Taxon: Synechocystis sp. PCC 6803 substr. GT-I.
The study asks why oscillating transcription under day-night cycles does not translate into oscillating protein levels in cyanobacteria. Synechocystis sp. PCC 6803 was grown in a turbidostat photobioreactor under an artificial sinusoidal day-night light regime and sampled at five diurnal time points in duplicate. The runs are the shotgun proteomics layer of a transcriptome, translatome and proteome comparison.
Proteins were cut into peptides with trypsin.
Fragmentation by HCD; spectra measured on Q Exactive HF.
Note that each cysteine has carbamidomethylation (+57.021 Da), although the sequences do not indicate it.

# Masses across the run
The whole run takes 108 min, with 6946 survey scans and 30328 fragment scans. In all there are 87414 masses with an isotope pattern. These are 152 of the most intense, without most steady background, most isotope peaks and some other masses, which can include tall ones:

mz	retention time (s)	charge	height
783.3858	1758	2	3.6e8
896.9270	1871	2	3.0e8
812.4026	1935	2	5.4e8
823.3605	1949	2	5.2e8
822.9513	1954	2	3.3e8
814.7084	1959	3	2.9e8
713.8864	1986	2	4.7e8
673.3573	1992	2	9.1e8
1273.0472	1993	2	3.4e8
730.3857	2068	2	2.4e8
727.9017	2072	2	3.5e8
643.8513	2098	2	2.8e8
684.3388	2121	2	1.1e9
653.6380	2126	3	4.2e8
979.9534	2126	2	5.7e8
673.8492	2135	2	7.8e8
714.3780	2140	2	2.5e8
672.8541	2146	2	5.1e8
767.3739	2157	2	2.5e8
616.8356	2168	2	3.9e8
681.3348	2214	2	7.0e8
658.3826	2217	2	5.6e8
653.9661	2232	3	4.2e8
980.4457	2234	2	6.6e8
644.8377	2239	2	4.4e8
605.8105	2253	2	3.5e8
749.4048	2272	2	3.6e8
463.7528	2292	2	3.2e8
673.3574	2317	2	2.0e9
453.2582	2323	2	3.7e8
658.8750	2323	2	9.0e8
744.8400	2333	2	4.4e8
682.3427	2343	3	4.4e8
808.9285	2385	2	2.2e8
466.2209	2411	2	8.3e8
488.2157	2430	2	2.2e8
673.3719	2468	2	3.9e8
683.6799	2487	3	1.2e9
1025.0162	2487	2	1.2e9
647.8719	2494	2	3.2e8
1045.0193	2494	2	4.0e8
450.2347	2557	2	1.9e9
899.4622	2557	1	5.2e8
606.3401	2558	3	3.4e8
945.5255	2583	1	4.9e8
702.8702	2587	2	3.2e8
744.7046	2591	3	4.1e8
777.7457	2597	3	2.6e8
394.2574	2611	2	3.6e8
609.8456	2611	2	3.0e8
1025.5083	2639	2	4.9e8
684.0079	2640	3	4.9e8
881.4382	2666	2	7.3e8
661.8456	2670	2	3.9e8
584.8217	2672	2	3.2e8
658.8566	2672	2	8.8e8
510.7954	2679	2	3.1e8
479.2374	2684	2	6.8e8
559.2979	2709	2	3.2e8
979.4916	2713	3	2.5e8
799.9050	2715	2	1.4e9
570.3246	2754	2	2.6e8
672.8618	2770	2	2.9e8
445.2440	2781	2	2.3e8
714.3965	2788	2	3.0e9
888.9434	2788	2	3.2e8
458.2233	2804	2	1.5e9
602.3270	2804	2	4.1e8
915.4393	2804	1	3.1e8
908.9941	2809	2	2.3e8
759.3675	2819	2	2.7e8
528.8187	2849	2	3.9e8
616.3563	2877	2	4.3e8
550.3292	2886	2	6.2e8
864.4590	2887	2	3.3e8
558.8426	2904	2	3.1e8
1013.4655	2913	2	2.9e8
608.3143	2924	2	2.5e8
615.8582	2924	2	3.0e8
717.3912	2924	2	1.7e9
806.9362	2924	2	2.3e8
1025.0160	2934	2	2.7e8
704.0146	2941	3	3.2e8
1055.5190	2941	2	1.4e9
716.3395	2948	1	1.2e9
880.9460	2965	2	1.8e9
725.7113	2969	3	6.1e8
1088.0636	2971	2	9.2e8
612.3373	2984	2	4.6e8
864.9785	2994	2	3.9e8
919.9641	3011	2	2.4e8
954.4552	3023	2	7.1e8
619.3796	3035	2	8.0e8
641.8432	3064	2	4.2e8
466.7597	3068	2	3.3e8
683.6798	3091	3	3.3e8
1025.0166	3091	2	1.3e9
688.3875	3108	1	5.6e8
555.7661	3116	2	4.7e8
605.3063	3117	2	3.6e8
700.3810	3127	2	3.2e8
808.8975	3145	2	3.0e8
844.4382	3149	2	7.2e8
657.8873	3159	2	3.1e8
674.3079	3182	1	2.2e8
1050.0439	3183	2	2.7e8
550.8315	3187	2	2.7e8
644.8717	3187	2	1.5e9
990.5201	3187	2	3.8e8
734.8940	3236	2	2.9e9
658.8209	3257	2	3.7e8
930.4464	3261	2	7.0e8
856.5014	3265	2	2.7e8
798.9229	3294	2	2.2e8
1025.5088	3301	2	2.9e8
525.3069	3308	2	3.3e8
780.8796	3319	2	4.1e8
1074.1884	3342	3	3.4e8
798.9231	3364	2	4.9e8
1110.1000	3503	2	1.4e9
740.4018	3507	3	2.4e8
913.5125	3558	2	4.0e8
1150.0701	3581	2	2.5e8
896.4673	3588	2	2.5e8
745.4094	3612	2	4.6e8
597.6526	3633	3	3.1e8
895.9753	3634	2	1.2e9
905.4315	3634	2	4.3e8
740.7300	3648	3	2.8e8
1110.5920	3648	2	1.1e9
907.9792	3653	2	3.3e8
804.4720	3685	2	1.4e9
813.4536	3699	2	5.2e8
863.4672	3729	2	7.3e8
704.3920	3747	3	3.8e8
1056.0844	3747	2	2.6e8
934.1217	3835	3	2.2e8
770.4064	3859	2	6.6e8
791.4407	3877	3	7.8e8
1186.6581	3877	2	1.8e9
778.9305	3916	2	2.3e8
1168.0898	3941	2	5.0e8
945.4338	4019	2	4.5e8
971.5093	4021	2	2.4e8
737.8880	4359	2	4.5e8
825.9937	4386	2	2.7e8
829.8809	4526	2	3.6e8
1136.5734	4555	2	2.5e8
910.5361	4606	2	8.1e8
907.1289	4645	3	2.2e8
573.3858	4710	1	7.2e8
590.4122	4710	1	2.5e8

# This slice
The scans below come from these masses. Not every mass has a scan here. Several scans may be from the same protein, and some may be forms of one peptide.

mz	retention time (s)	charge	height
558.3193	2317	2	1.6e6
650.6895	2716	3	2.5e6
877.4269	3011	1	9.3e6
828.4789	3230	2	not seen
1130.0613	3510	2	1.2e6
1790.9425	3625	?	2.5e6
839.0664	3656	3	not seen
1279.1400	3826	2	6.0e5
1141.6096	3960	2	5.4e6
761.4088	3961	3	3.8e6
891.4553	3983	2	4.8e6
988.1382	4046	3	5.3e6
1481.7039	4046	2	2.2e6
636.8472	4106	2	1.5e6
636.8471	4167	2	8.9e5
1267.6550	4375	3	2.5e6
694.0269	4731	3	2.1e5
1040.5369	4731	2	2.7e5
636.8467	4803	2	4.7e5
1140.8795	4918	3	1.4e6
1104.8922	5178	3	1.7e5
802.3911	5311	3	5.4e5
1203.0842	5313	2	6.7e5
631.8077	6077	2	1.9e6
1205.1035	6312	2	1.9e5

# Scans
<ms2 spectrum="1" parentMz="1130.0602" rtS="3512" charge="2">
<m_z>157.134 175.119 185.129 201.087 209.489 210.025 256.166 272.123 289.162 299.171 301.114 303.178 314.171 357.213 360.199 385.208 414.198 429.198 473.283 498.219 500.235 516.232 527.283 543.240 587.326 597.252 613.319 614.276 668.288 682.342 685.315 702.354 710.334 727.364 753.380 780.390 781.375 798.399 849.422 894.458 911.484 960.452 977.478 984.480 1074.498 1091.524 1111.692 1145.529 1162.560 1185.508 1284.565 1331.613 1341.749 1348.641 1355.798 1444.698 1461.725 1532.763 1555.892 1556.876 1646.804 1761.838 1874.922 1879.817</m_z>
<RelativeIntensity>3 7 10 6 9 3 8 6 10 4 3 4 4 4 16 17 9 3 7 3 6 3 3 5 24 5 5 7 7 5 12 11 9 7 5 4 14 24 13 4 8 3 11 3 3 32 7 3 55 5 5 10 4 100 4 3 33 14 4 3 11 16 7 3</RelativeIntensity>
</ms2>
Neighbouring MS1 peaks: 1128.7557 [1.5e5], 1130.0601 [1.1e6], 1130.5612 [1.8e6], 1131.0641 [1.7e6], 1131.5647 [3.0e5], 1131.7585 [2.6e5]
Interpretation: IAAELDNAIWANQFDNLANR, very strong
Fragment annotation:
- 175.119: y1
- 289.162: y2
- 360.199: y3
- 473.283: y4
- 587.326: y5
- 702.354: y6
- 849.422: y7
- 977.478: y8
- 1091.524: y9
- 1162.560: y10
- 1348.641: y11
- 1461.725: y12
- 1532.763: y13
- 1646.804: y14
- 1761.838: y15
- 1874.922: y16
- 185.129: b2
- 256.166: b3
- 385.208: b4
- 613.319: b6
- 727.364: b7
- 798.399: b8
- 911.484: b9
- 960.452: y8-NH3
- 1074.498: y9-NH3
- 1145.529: y10-NH3
- 1331.613: y11-NH3
- 1444.698: y12-NH3
- 710.334: b7-NH3
- 780.390: b8-H2O
- 781.375: b8-NH3
- 894.458: b9-NH3
- 157.134: a2
- 357.213: a4
- 201.087: internal AE
- 272.123: internal AAE
- 299.171: internal NAI
- 301.114: internal DNA
- 314.171: internal AEL
- 414.198: internal LDNA
- 429.198: internal AELD

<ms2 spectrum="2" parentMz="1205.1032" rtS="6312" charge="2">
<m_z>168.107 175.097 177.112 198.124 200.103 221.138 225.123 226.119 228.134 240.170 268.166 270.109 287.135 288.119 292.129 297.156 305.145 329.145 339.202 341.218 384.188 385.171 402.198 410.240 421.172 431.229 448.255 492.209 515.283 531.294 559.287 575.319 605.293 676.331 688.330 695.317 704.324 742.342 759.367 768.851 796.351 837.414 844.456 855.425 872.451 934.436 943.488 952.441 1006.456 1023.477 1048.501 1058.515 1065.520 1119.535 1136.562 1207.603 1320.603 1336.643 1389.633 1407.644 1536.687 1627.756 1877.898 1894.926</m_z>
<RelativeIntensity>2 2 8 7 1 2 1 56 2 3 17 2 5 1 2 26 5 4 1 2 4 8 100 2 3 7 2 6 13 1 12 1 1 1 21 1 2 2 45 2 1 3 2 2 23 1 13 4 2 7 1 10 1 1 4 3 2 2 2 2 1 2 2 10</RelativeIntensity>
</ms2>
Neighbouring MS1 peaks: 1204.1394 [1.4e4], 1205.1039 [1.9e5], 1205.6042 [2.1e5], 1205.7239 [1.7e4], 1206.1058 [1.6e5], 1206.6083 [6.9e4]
Interpretation: [+26.0157]-IQYQEALADFDSFLNLLPQAS, strong
Fragment annotation:
- 305.145: y3
- 402.198: y4
- 515.283: y5
- 268.166: b2
- 431.229: b3
- 559.287: b4
- 688.330: b5
- 759.367: b6
- 872.451: b7
- 943.488: b8
- 1058.515: b9
- 1320.603: b11
- 1407.644: b12
- 1894.926: b16
- 287.135: y3-H2O
- 288.119: y3-NH3
- 384.188: y4-H2O
- 385.171: y4-NH3
- 742.342: b6-NH3
- 855.425: b7-NH3
- 1389.633: b12-H2O
- 1536.687: b13-H2O
- 1877.898: b16-NH3
- 240.170: a2
- 531.294: a4
- 844.456: a7
- 198.124: internal PQ-CO
- 200.103: internal QA
- 226.119: internal PQ
- 228.134: internal LN
- 292.129: internal QY
- 297.156: internal PQA
- 329.145: internal QEA
- 339.202: internal LPQ
- 341.218: internal LNL
- 410.240: internal LPQA
- 421.172: internal YQE
- 492.209: internal YQEA

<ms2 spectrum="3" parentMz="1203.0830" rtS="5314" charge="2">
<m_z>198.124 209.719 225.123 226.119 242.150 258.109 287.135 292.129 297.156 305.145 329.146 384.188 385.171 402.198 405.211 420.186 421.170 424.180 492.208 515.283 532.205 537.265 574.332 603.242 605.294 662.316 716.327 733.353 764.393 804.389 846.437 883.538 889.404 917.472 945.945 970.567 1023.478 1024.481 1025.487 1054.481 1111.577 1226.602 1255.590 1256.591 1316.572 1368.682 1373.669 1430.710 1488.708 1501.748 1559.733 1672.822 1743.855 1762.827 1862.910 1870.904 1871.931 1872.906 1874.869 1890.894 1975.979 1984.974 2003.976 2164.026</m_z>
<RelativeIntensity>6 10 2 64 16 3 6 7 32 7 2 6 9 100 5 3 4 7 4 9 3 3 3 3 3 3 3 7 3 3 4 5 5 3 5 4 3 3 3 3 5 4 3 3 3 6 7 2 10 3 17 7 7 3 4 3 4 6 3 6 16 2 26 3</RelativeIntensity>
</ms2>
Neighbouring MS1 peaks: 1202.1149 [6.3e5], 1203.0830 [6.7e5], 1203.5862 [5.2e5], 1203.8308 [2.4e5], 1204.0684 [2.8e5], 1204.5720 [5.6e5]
Relative to scan 2, this peptide measures about 4.04 Da lighter. The peaks in common include scan 2's y3, y4 and y5. Moved by the same mass: that scan's b11 to 1316.572, b16 to 1890.894.
Interpretation: IQYQEALADFDSFLNLLPQAS with a sodium ion in place of a proton (+21.982 Da) (unlocalised), strong
Fragment annotation:
- 305.145: y3
- 402.198: y4
- 515.283: y5
- 1226.602: y11
- 1373.669: y12
- 1488.708: y13
- 1559.733: y14
- 1672.822: y15
- 1743.855: y16
- 1872.906: y17
- 2164.026: y19
- 242.150: b2
- 405.211: b3
- 662.316: b5
- 733.353: b6
- 846.437: b7
- 917.472: b8
- 1316.572: b11
- 1890.894: b16
- 2003.976: b17
- 287.135: y3-H2O
- 384.188: y4-H2O
- 385.171: y4-NH3
- 225.123: b2-NH3
- 716.327: b6-NH3
- 1975.979: a17
- 198.124: internal PQ-CO
- 226.119: internal PQ
- 258.109: internal QE
- 292.129: internal QY
- 297.156: internal PQA
- 329.146: internal QEA
- 420.186: internal QYQ
- 421.170: internal YQE
- 492.208: internal YQEA

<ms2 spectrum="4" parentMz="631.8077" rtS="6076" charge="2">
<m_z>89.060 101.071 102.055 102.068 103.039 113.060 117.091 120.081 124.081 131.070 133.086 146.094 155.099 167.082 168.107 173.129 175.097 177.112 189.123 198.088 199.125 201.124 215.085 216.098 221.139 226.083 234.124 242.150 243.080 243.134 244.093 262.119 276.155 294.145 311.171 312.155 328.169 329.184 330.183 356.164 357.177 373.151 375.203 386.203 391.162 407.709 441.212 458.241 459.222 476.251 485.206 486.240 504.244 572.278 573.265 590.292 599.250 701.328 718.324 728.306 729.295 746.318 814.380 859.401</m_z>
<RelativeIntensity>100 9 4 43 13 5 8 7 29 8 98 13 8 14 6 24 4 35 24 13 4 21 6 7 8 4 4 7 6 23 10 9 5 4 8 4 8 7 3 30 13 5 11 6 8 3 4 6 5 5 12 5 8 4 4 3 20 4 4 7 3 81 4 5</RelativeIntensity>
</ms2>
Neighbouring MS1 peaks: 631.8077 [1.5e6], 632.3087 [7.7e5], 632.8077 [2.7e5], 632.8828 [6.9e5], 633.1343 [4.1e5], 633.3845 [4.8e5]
Interpretation: [-17.0265]-QMLENFLQSLG, very strong
Fragment annotation:
- 189.123: y2
- 276.155: y3
- 243.080: b2
- 356.164: b3
- 485.206: b4
- 599.250: b5
- 746.318: b6
- 859.401: b7
- 386.203: y4-H2O
- 728.306: b6-H2O
- 729.295: b6-NH3
- 215.085: a2
- 328.169: a3
- 718.324: a6
- 311.171: internal LQS-H2O
- 329.184: internal LQS
- 357.177: internal LEN
- 373.151: internal ENF-H2O
- 375.203: internal NFL
- 391.162: internal ENF
- 476.251: internal FLQS
- 504.244: internal LENF
- 101.071: imm(Q)
- 102.055: imm(E)
- 120.081: imm(F)

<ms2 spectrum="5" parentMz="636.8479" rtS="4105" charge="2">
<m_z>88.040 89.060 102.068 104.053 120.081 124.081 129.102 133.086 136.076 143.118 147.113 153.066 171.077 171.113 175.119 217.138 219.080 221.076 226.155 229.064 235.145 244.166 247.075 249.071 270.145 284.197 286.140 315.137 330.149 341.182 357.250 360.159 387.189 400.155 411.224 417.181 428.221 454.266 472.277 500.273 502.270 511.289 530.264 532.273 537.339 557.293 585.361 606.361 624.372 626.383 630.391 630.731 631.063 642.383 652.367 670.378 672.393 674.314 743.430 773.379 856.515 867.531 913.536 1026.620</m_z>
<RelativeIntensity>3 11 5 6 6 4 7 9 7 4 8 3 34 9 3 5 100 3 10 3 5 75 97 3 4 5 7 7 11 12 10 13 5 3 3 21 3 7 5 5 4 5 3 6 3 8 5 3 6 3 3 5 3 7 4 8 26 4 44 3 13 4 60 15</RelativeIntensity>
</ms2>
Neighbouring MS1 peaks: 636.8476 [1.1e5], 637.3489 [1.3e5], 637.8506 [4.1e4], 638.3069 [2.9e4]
Interpretation: DMLGLASS[+27.9949]LLPK, strong
Fragment annotation:
- 147.113: y1
- 244.166: y2
- 357.250: y3
- 585.361: y5
- 672.393: y6
- 743.430: y7
- 856.515: y8
- 913.536: y9
- 1026.620: y10
- 247.075: b2
- 360.159: b3
- 417.181: b4
- 530.264: b5
- 129.102: y1-H2O
- 226.155: y2-H2O
- 229.064: b2-H2O
- 88.040: a1
- 219.080: a2
- 502.270: a5
- 143.118: internal LG-CO
- 171.113: internal LG
- 284.197: internal LGL
- 387.189: internal LASS[+27.9949]
- 104.053: imm(M)

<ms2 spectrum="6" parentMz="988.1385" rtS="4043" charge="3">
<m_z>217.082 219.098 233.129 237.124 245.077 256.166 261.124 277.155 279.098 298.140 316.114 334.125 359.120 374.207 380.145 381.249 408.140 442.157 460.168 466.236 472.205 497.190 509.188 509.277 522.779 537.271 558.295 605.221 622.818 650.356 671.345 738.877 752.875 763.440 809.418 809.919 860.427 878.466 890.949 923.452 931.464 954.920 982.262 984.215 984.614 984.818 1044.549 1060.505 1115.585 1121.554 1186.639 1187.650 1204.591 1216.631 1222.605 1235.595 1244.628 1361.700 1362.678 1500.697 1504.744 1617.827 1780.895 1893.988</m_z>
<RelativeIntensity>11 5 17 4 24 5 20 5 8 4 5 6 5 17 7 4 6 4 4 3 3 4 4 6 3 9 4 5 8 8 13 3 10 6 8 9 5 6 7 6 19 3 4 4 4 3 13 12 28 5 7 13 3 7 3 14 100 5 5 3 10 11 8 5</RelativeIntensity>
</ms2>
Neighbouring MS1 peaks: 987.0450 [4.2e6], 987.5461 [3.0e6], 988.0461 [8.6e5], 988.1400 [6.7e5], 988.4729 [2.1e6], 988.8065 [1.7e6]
Interpretation: AIAFQREDLAEPYLYLLDNETYDEA, very strong
Fragment annotation:
- 219.098: y2
- 334.125: y3
- 497.190: y4
- 256.166: b3
- 931.464: b8
- 466.236: b8++
- 1044.549: b9
- 522.779: b9++
- 1115.585: b10
- 558.295: b10++
- 1244.628: b11
- 622.818: b11++
- 671.345: b12++
- 1504.744: b13
- 752.875: b13++
- 1617.827: b14
- 809.418: b14++
- 1780.895: b15
- 890.949: b15++
- 1893.988: b16
- 316.114: y3-H2O
- 1216.631: a11
- 217.082: internal ED-CO
- 233.129: internal PY-CO
- 245.077: internal ED
- 261.124: internal PY
- 277.155: internal YL
- 279.098: internal YD
- 298.140: internal AEP
- 359.120: internal DNE
- 374.207: internal PYL
- 380.145: internal TYD
- 408.140: internal YDE
- 460.168: internal DNET
- 472.205: internal LDNE
- 509.188: internal ETYD
- 537.271: internal PYLY
- 650.356: internal PYLYL
- 763.440: internal PYLYLL
- 809.919: b14++ iso1

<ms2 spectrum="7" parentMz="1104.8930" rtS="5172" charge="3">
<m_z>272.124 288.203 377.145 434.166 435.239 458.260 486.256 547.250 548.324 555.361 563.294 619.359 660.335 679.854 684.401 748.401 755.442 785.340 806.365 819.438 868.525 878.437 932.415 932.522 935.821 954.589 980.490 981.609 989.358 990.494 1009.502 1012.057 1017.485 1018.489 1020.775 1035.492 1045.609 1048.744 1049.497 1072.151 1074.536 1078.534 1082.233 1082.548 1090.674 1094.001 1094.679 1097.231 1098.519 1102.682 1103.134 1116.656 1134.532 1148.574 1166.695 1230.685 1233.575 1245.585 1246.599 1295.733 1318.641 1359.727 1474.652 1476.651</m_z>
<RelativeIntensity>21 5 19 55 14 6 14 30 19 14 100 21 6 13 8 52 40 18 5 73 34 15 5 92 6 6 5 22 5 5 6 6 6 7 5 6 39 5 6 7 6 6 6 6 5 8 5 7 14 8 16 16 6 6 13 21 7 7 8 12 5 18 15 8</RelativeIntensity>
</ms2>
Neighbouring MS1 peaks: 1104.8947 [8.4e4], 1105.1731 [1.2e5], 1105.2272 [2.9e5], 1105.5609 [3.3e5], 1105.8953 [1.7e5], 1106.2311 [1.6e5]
Interpretation: GVDLTN[+0.9840]GLTYLTSFN[+0.9840]GANLENAILAEAIM[+15.9949]LR, moderate; or GVDLTN[+0.9840]GLTYLTSFNGAN[+0.9840]LENAILAEAIM[+15.9949]LR, very weak
The doubt is over which residue is modified.
Fragment annotation (best match):
- 288.203: y2
- 435.239: y3
- 548.324: y4
- 619.359: y5
- 748.401: y6
- 819.438: y7
- 932.522: y8
- 1045.609: y9
- 1230.685: y11
- 1359.727: y12
- 272.124: b3
- 486.256: b5
- 1035.492: b10
- 1148.574: b11
- 555.361: y5-CH4SO
- 684.401: y6-CH4SO
- 755.442: y7-CH4SO
- 868.525: y8-CH4SO
- 981.609: y9-CH4SO
- 1166.695: y11-CH4SO
- 1295.733: y12-CH4SO
- 980.490: y18-NH3++
- 1074.536: y20-NH3++
- 1017.485: b10-H2O
- 1318.641: b13-H2O
- 458.260: a5
- 1018.489: b10-H2O iso1

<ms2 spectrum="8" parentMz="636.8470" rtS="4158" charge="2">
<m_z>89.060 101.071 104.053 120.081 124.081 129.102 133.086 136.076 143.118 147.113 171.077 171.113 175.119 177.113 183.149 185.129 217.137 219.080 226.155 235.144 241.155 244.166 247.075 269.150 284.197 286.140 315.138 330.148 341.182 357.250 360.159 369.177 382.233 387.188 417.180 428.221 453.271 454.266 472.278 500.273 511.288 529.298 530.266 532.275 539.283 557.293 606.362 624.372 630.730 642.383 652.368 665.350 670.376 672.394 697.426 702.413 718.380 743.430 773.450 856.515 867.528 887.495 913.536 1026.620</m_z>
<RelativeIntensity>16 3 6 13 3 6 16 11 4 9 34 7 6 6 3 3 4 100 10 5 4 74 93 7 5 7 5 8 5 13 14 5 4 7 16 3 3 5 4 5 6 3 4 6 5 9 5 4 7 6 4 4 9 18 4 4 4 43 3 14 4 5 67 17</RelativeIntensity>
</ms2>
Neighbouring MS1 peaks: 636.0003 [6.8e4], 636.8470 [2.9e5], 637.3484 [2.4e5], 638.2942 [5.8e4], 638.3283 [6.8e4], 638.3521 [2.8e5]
Interpretation: DMLGLAS[+27.9949]SLLPK, weak; or DMLGLASS[+27.9949]LLPK, weak
The doubt is over which residue is modified.
Fragment annotation (best match):
- 147.113: y1
- 244.166: y2
- 357.250: y3
- 672.394: y6
- 743.430: y7
- 856.515: y8
- 913.536: y9
- 1026.620: y10
- 247.075: b2
- 360.159: b3
- 417.180: b4
- 530.266: b5
- 129.102: y1-H2O
- 226.155: y2-H2O
- 219.080: a2
- 143.118: internal LG-CO
- 171.113: internal LG
- 185.129: internal LA
- 284.197: internal LGL
- 387.188: internal LAS[+27.9949]S
- 104.053: imm(M)

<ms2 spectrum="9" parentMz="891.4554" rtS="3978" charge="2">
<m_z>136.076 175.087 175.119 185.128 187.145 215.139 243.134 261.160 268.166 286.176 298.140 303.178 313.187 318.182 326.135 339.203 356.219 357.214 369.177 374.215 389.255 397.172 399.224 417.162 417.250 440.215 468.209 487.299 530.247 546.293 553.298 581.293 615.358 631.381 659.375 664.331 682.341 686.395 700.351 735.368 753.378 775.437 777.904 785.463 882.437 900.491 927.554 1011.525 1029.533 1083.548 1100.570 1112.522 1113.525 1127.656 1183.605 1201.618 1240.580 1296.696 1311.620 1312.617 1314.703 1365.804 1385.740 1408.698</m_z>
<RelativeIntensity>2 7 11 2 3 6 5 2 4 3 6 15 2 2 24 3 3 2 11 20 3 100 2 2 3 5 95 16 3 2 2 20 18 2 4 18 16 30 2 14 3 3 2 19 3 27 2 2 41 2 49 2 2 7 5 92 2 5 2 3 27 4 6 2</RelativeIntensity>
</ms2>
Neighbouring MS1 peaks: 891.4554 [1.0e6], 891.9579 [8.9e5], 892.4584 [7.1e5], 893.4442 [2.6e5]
Interpretation: [-17.0265]-QDVAALTAEDVAQLAQR, very strong
Fragment annotation:
- 175.119: y1
- 303.178: y2
- 374.215: y3
- 487.299: y4
- 615.358: y5
- 686.395: y6
- 785.463: y7
- 900.491: y8
- 1029.533: y9
- 1100.570: y10
- 1201.618: y11
- 1314.703: y12
- 1385.740: y13
- 326.135: b3
- 397.172: b4
- 468.209: b5
- 581.293: b6
- 682.341: b7
- 753.378: b8
- 1408.698: b14
- 1011.525: y9-H2O
- 1083.548: y10-NH3
- 1183.605: y11-H2O
- 1296.696: y12-H2O
- 664.331: b7-H2O
- 735.368: b8-H2O
- 298.140: a3
- 369.177: a4
- 440.215: a5
- 553.298: a6
- 185.128: internal AL
- 187.145: internal LT-CO
- 215.139: internal LT
- 268.166: internal ALT-H2O
- 286.176: internal ALT
- 313.187: internal AQL
- 357.214: internal AALT
- 417.162: internal TAED

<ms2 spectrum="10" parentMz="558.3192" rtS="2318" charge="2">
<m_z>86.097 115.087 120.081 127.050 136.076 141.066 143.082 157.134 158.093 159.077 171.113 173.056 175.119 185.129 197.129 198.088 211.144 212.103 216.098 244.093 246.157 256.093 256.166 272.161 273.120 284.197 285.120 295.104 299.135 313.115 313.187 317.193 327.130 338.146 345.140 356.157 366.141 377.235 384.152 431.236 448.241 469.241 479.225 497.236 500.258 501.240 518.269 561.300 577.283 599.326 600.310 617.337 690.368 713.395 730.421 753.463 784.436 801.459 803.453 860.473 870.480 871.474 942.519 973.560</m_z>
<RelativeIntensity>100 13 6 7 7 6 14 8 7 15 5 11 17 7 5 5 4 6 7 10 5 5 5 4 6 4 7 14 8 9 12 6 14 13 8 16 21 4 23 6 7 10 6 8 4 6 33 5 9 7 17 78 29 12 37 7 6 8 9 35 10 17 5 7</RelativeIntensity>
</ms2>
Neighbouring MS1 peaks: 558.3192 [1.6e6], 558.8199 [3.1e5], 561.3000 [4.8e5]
Interpretation: AALGIIETAEK, very strong
Fragment annotation:
- 448.241: y4
- 577.283: y5
- 690.368: y6
- 803.453: y7
- 860.473: y8
- 973.560: y9
- 143.082: b2
- 256.166: b3
- 313.187: b4
- 115.087: a2
- 284.197: internal LGI
- 86.097: imm(L/I)

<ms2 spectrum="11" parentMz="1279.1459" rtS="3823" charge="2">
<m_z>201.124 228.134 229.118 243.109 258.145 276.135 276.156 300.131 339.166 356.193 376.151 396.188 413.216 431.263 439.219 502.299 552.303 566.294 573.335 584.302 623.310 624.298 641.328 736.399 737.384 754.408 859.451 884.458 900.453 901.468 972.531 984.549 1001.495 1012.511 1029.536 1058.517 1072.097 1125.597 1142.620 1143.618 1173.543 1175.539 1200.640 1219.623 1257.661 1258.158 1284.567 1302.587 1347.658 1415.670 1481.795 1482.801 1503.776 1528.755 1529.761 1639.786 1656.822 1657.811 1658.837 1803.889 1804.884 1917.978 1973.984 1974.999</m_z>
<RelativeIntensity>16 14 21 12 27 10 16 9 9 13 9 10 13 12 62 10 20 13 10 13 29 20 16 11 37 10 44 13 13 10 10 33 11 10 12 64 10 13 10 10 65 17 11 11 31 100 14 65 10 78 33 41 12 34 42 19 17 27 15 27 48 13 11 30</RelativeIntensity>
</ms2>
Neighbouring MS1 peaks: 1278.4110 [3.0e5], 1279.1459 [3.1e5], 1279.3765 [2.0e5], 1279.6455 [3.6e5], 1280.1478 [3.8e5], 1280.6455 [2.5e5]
Interpretation: EVLNQGLFQIIEN[+0.9840]GTYNAIYEK, very strong
Fragment annotation:
- 276.156: y2
- 439.219: y3
- 552.303: y4
- 737.384: y6
- 900.453: y7
- 1001.495: y8
- 1058.517: y9
- 1173.543: y10
- 1302.587: y11
- 1415.670: y12
- 1528.755: y13
- 1656.822: y14
- 1803.889: y15
- 1973.984: y17
- 229.118: b2
- 584.302: b5
- 641.328: b6
- 754.408: b7
- 1029.536: b9
- 1142.620: b10
- 258.145: y2-H2O
- 1284.567: y11-H2O
- 1639.786: y14-NH3
- 566.294: b5-H2O
- 623.310: b6-H2O
- 624.298: b6-NH3
- 736.399: b7-H2O
- 884.458: b8-NH3
- 1012.511: b9-NH3
- 1125.597: b10-NH3
- 201.124: a2
- 228.134: internal LN
- 243.109: internal NQ
- 276.135: internal FQ
- 300.131: internal NQG
- 356.193: internal LNQ
- 413.216: internal LNQG
- 502.299: internal LFQI
- 1143.618: b10 iso1
- 1529.761: y13 iso1
- 1804.884: y15 iso1

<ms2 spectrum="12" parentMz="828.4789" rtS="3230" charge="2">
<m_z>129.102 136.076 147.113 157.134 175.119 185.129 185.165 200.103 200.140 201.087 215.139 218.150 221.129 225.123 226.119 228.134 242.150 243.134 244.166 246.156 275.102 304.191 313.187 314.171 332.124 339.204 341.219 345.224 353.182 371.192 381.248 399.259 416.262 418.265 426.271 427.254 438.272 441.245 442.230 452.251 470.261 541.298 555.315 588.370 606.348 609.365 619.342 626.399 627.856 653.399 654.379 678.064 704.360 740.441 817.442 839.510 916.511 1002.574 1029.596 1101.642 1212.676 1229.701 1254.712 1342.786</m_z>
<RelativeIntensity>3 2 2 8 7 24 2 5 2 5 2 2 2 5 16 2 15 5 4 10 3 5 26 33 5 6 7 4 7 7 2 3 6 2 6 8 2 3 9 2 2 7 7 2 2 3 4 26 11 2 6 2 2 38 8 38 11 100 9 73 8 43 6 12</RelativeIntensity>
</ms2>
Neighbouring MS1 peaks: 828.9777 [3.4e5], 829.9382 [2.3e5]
Interpretation: IAQ[+0.9840]LQVYVNPIAVAR, very strong
Fragment annotation:
- 175.119: y1
- 246.156: y2
- 345.224: y3
- 416.262: y4
- 626.399: y6
- 740.441: y7
- 839.510: y8
- 1002.574: y9
- 1101.642: y10
- 1229.701: y11
- 1342.786: y12
- 185.129: b2
- 314.171: b3
- 427.254: b4
- 555.315: b5
- 654.379: b6
- 817.442: b7
- 916.511: b8
- 1212.676: y11-NH3
- 157.134: a2
- 399.259: a4
- 200.140: internal QV-CO
- 201.087: internal AQ[+0.9840]
- 215.139: internal Q[+0.9840]L-CO
- 228.134: internal QV
- 242.150: internal LQ
- 243.134: internal Q[+0.9840]L
- 341.219: internal LQV
- 371.192: internal Q[+0.9840]LQ
- 381.248: internal PIAV
- 442.230: internal AQ[+0.9840]LQ
- 470.261: internal Q[+0.9840]LQV
- 136.076: imm(Y)

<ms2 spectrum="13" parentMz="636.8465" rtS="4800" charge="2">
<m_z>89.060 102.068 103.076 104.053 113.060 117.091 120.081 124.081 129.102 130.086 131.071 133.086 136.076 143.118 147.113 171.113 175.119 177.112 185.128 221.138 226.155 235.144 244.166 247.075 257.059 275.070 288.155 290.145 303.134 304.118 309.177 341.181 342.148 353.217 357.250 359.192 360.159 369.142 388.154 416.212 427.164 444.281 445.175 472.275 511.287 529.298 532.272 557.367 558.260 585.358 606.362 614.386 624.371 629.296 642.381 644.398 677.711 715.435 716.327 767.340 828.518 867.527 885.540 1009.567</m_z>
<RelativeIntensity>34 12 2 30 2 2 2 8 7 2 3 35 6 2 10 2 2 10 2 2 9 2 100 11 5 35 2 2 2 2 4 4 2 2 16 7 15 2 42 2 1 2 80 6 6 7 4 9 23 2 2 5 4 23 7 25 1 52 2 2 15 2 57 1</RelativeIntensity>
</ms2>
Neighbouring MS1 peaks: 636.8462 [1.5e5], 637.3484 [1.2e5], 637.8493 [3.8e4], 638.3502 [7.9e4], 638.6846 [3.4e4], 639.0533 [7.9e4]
Same precursor as scan 5, but 12 min later. A modification may sit on another residue here, which would move the fragments between the two sites. The peaks in common include scan 5's y1, y2 and y3.
Interpretation: [+27.9949]-DMLGLASSLLPK, strong
Fragment annotation:
- 147.113: y1
- 244.166: y2
- 357.250: y3
- 557.367: y5
- 644.398: y6
- 715.435: y7
- 828.518: y8
- 885.540: y9
- 275.070: b2
- 388.154: b3
- 445.175: b4
- 558.260: b5
- 629.296: b6
- 716.327: b7
- 129.102: y1-H2O
- 130.086: y1-NH3
- 226.155: y2-H2O
- 867.527: y9-H2O
- 257.059: b2-H2O
- 427.164: b4-H2O
- 247.075: a2
- 360.159: a3
- 143.118: internal LG-CO
- 171.113: internal LG
- 185.128: internal LA
- 288.155: internal SSL
- 359.192: internal LASS
- 104.053: imm(M)

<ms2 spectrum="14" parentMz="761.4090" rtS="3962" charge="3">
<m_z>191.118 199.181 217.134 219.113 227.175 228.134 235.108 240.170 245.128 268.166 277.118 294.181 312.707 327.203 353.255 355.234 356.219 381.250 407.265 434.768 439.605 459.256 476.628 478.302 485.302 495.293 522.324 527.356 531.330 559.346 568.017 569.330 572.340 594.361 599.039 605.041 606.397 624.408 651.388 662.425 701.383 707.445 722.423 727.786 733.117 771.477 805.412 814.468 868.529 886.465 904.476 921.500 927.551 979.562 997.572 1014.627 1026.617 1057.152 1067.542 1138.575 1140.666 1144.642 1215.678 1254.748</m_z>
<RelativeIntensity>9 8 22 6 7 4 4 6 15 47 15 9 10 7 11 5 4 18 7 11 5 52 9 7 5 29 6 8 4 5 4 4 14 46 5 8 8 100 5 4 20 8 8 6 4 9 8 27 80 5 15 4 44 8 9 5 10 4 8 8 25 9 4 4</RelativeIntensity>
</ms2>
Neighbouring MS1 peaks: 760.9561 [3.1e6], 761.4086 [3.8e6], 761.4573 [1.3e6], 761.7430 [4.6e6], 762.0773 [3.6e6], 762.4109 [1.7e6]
Interpretation: LLQTGYEVYAFEPFPPVLAK, very strong
Fragment annotation:
- 527.356: y5
- 624.408: y6
- 312.707: y6++
- 771.477: y7
- 868.529: y8
- 434.768: y8++
- 997.572: y9
- 1144.642: y10
- 1215.678: y11
- 227.175: b2
- 355.234: b3
- 805.412: b7
- 904.476: b8
- 1067.542: b9
- 1138.575: b10
- 979.562: y9-H2O
- 495.293: b5-H2O
- 886.465: b8-H2O
- 199.181: a2
- 294.181: internal PPV
- 381.250: internal PVLA
- 407.265: internal PPVL
- 478.302: internal PPVLA
- 651.388: internal PFPPVL

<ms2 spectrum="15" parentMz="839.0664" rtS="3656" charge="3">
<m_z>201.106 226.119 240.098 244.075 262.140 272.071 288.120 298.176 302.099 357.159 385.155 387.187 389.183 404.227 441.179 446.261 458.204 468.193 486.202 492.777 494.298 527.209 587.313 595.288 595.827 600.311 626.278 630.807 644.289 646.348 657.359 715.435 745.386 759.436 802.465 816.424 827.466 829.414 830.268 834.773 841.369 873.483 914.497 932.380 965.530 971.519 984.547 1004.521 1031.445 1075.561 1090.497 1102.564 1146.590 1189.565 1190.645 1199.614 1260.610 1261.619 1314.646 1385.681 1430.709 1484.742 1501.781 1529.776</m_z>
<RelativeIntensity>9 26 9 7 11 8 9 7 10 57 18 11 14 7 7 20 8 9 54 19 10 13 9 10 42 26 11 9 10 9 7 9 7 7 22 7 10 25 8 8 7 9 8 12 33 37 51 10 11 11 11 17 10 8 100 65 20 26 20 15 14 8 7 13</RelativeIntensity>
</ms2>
Interpretation: EQSEAVQCVVADPMGSGLYSFIK, very strong
Fragment annotation:
- 494.298: y4
- 657.359: y5
- 827.466: y7
- 914.497: y8
- 971.519: y9
- 1102.564: y10
- 1199.614: y11
- 600.311: y11++
- 1314.646: y12
- 1385.681: y13
- 1484.742: y14
- 644.289: b6
- 932.380: b8
- 1031.445: b9
- 240.098: b2-H2O
- 527.209: b5-H2O
- 626.278: b6-H2O
- 288.120: internal SEA
- 387.187: internal SEAV

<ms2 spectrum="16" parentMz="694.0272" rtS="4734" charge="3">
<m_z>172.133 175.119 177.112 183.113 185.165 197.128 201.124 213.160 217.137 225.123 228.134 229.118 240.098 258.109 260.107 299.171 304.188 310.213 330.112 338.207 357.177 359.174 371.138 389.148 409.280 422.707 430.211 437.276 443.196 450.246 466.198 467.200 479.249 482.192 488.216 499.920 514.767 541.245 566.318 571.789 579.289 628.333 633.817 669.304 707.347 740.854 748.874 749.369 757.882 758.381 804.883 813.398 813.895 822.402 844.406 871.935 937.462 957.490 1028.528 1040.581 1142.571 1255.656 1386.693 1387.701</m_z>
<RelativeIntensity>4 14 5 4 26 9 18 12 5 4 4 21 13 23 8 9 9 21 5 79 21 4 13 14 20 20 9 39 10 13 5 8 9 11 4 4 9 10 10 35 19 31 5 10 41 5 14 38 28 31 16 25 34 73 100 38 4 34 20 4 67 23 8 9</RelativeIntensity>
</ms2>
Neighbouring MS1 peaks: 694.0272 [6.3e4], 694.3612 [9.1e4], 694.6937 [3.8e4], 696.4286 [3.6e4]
Interpretation: [-17.0265]-QIIVEQMINAIHQEFQR, very strong
Fragment annotation:
- 175.119: y1
- 450.246: y3
- 579.289: y4
- 707.347: y5
- 844.406: y6
- 422.707: y6++
- 957.490: y7
- 479.249: y7++
- 1028.528: y8
- 514.767: y8++
- 1142.571: y9
- 571.789: y9++
- 1255.656: y10
- 628.333: y10++
- 1386.693: y11
- 757.882: y12++
- 822.402: y13++
- 871.935: y14++
- 225.123: b2
- 338.207: b3
- 437.276: b4
- 566.318: b5
- 748.874: y12-H2O++
- 749.369: y12-NH3++
- 813.398: y13-H2O++
- 813.895: y13-NH3++
- 197.128: a2
- 310.213: a3
- 409.280: a4
- 185.165: internal IV-CO
- 201.124: internal VE-CO
- 213.160: internal IV
- 228.134: internal IN
- 229.118: internal VE
- 240.098: internal EQ-H2O
- 258.109: internal EQ
- 260.107: internal QM
- 299.171: internal INA
- 357.177: internal VEQ
- 359.174: internal MIN
- 371.138: internal EQM-H2O
- 389.148: internal EQM
- 430.211: internal MINA
- 488.216: internal VEQM
- 758.381: y12++ iso1
- 1387.701: y11 iso1

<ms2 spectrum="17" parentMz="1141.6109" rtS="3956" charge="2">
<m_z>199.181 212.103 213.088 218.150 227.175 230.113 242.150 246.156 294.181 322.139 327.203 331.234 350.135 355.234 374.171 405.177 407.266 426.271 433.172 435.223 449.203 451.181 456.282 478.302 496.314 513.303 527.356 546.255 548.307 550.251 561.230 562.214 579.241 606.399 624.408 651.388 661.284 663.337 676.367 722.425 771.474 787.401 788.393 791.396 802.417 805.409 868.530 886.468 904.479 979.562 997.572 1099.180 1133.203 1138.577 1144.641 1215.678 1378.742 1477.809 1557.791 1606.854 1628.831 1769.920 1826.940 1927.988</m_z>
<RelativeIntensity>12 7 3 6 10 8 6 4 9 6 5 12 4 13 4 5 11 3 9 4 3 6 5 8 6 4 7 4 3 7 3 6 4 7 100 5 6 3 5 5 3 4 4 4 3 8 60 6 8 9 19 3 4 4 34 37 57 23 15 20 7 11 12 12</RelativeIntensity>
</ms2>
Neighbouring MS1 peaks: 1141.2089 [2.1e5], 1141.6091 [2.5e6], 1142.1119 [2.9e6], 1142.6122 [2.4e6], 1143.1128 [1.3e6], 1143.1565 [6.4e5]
The same neutral mass as scan 14, at another charge and at about the same time. Recurring here: that scan's b10, y5, y6, y7, y8, y9, y10 and y11.
Interpretation: LLQTGYEVYAFEPFPPVLAK, very strong
Fragment annotation:
- 218.150: y2
- 331.234: y3
- 527.356: y5
- 624.408: y6
- 771.474: y7
- 868.530: y8
- 997.572: y9
- 1144.641: y10
- 1215.678: y11
- 1378.742: y12
- 1477.809: y13
- 1606.854: y14
- 1769.920: y15
- 1826.940: y16
- 1927.988: y17
- 227.175: b2
- 355.234: b3
- 456.282: b4
- 513.303: b5
- 676.367: b6
- 805.409: b7
- 904.479: b8
- 1138.577: b10
- 979.562: y9-H2O
- 787.401: b7-H2O
- 886.468: b8-H2O
- 199.181: a2
- 212.103: internal QT-H2O
- 230.113: internal QT
- 242.150: internal LQ
- 294.181: internal PPV
- 322.139: internal TGY
- 350.135: internal GYE
- 374.171: internal FEP
- 407.266: internal PPVL
- 449.203: internal GYEV
- 451.181: internal TGYE
- 478.302: internal PPVLA
- 651.388: internal PFPPVL

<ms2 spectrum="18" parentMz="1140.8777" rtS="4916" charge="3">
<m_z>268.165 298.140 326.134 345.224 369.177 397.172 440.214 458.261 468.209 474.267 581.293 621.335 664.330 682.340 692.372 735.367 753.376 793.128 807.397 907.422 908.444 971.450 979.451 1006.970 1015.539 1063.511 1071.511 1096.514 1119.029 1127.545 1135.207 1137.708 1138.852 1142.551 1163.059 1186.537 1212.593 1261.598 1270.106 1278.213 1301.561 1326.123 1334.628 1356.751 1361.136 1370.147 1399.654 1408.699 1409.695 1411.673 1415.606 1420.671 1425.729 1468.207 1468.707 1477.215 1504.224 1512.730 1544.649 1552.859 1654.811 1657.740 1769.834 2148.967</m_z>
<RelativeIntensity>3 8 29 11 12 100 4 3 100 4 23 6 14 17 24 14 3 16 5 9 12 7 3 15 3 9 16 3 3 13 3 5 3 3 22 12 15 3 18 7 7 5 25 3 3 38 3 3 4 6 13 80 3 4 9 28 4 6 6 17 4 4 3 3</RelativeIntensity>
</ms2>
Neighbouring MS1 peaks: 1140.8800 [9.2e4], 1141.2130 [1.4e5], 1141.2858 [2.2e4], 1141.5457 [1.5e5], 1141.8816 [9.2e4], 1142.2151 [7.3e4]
Relative to scan 9, the neutral mass is about 1638.72 Da heavier. Shared peaks include that scan's b3, b4, b5, b6, b7, b8 and b14.
Interpretation: [-17.0265]-QDVAALTAEDVAQLAQRLENDDYTDAFEGLR, very strong
Fragment annotation:
- 345.224: y3
- 474.267: y4
- 621.335: y5
- 692.372: y6
- 807.397: y7
- 908.444: y8
- 1071.511: y9
- 1186.537: y10
- 1301.561: y11
- 1415.606: y12
- 1544.649: y13
- 1657.740: y14
- 907.422: y15++
- 971.450: y16++
- 1006.970: y17++
- 1063.511: y18++
- 1127.545: y19++
- 1163.059: y20++
- 1212.593: y21++
- 1270.106: y22++
- 1334.628: y23++
- 1370.147: y24++
- 1420.671: y25++
- 1477.215: y26++
- 1512.730: y27++
- 326.134: b3
- 397.172: b4
- 468.209: b5
- 581.293: b6
- 682.340: b7
- 753.376: b8
- 1096.514: b11
- 1408.699: b14
- 1119.029: y19-NH3++
- 1261.598: y22-NH3++
- 1326.123: y23-NH3++
- 1361.136: y24-H2O++
- 1411.673: y25-H2O++
- 1468.207: y26-H2O++
- 1468.707: y26-NH3++
- 1504.224: y27-NH3++
- 664.330: b7-H2O
- 735.367: b8-H2O
- 298.140: a3
- 369.177: a4
- 440.214: a5
- 1135.207: prec-NH3+++
- 1409.695: b14 iso1

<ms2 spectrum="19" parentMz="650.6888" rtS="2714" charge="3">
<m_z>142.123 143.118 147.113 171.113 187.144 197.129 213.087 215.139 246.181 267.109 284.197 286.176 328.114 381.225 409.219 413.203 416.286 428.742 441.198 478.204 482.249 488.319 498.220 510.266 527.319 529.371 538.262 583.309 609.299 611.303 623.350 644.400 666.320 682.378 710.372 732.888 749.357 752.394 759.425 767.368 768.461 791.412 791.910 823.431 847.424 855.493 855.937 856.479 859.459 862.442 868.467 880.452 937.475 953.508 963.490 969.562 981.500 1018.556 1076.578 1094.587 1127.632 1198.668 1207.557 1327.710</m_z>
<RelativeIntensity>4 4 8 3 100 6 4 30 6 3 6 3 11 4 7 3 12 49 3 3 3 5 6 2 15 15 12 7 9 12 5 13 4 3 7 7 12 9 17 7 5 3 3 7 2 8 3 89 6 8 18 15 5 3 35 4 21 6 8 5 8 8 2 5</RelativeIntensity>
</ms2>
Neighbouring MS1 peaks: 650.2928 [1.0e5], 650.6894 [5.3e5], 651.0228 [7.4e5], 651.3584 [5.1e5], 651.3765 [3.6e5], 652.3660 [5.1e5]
Interpretation: TIASLHEAGTLPDDIGLVK, very strong
Fragment annotation:
- 147.113: y1
- 246.181: y2
- 416.286: y4
- 529.371: y5
- 644.400: y6
- 759.425: y7
- 856.479: y8
- 428.742: y8++
- 969.562: y9
- 1127.632: y11
- 1198.668: y12
- 1327.710: y13
- 732.888: y14++
- 868.467: y17++
- 215.139: b2
- 286.176: b3
- 623.350: b6
- 752.394: b7
- 823.431: b8
- 880.452: b9
- 981.500: b10
- 1094.587: b11
- 859.459: y17-H2O++
- 197.129: b2-H2O
- 862.442: b9-H2O
- 963.490: b10-H2O
- 482.249: b10-H2O++
- 1076.578: b11-H2O
- 187.144: a2
- 953.508: a10
- 213.087: internal PD
- 267.109: internal HE
- 328.114: internal PDD
- 409.219: internal ASLH
- 441.198: internal LPDD
- 498.220: internal PDDIG
- 611.303: internal PDDIGL
Likely interfering peptide: GLIYSGALPPVSK [z=2] - b2 171.113, b3 284.197, y5 527.319, y8 768.461, y9 855.493, y10 1018.556

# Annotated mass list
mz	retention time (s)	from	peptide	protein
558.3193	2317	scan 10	AALGIIETAEK	cysM
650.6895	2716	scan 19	TIASLHEAGTLPDDIGLVK	Slr0909 protein (Q55375)
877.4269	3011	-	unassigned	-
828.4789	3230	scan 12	IAQ[+0.9840]LQVYVNPIAVAR	psbQ
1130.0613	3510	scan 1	IAAELDNAIWANQFDNLANR	cysM
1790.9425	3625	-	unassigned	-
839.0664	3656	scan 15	EQSEAVQCVVADPMGSGLYSFIK	cysM
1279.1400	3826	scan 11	EVLNQGLFQIIEN[+0.9840]GTYNAIYEK	glnH/glnP
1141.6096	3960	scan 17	LLQTGYEVYAFEPFPPVLAK	Slr0909 protein (Q55375)
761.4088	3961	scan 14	LLQTGYEVYAFEPFPPVLAK	Slr0909 protein (Q55375)
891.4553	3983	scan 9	[-17.0265]-QDVAALTAEDVAQLAQR	ssl0461
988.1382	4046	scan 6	AIAFQREDLAEPYLYLLDNETYDEA	ssl0461
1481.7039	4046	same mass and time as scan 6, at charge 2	AIAFQREDLAEPYLYLLDNETYDEA	ssl0461
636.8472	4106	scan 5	DMLGLASS[+27.9949]LLPK	psbQ
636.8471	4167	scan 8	DMLGLAS[+27.9949]SLLPK (site uncertain)	psbQ
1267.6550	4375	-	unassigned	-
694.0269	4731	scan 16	[-17.0265]-QIIVEQMINAIHQEFQR	Slr0909 protein (Q55375)
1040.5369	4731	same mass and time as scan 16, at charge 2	[-17.0265]-QIIVEQMINAIHQEFQR	Slr0909 protein (Q55375)
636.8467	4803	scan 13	[+27.9949]-DMLGLASSLLPK	psbQ
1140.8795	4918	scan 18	[-17.0265]-QDVAALTAEDVAQLAQRLENDDYTDAFEGLR	ssl0461
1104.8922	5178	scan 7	GVDLTN[+0.9840]GLTYLTSFN[+0.9840]GANLENAILAEAIM[+15.9949]LR (site uncertain)	Sll0577 protein (P74725)
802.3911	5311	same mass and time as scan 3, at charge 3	IQYQEALADFDSFLNLLPQAS, carrying a sodium ion in place of a proton (+21.982 Da) at an undetermined site	psbQ
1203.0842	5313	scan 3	IQYQEALADFDSFLNLLPQAS plus a sodium ion in place of a proton (+21.982 Da), site not determined	psbQ
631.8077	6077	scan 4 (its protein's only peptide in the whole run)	[-17.0265]-QMLENFLQSLG	trpG (rests on one peptide)
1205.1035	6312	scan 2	[+26.0157]-IQYQEALADFDSFLNLLPQAS	psbQ

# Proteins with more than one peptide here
- Scans 1, 10 and 15: 3 peptides of cysteine synthase (cysM, P72662). These scans cover residues 47-57, 134-153 and 194-216 of its 325 residues.
- Scans 2, 3, 5, 8, 12 and 13: 3 peptides of CyanoQ (psbQ, P73048). These scans cover residues 38-52, 85-96 and 129-149 of its 149 residues.
- Scans 6, 9 and 18: 3 peptides of Uncharacterized protein ssl0461 (ssl0461, P73882). These scans cover residues 22-52 and 59-83 of its 83 residues.
- Scans 14, 16, 17 and 19: 3 peptides of Slr0909 protein (slr0909, Q55375). These scans cover residues 90-106, 231-250 and 319-337 of its 450 residues.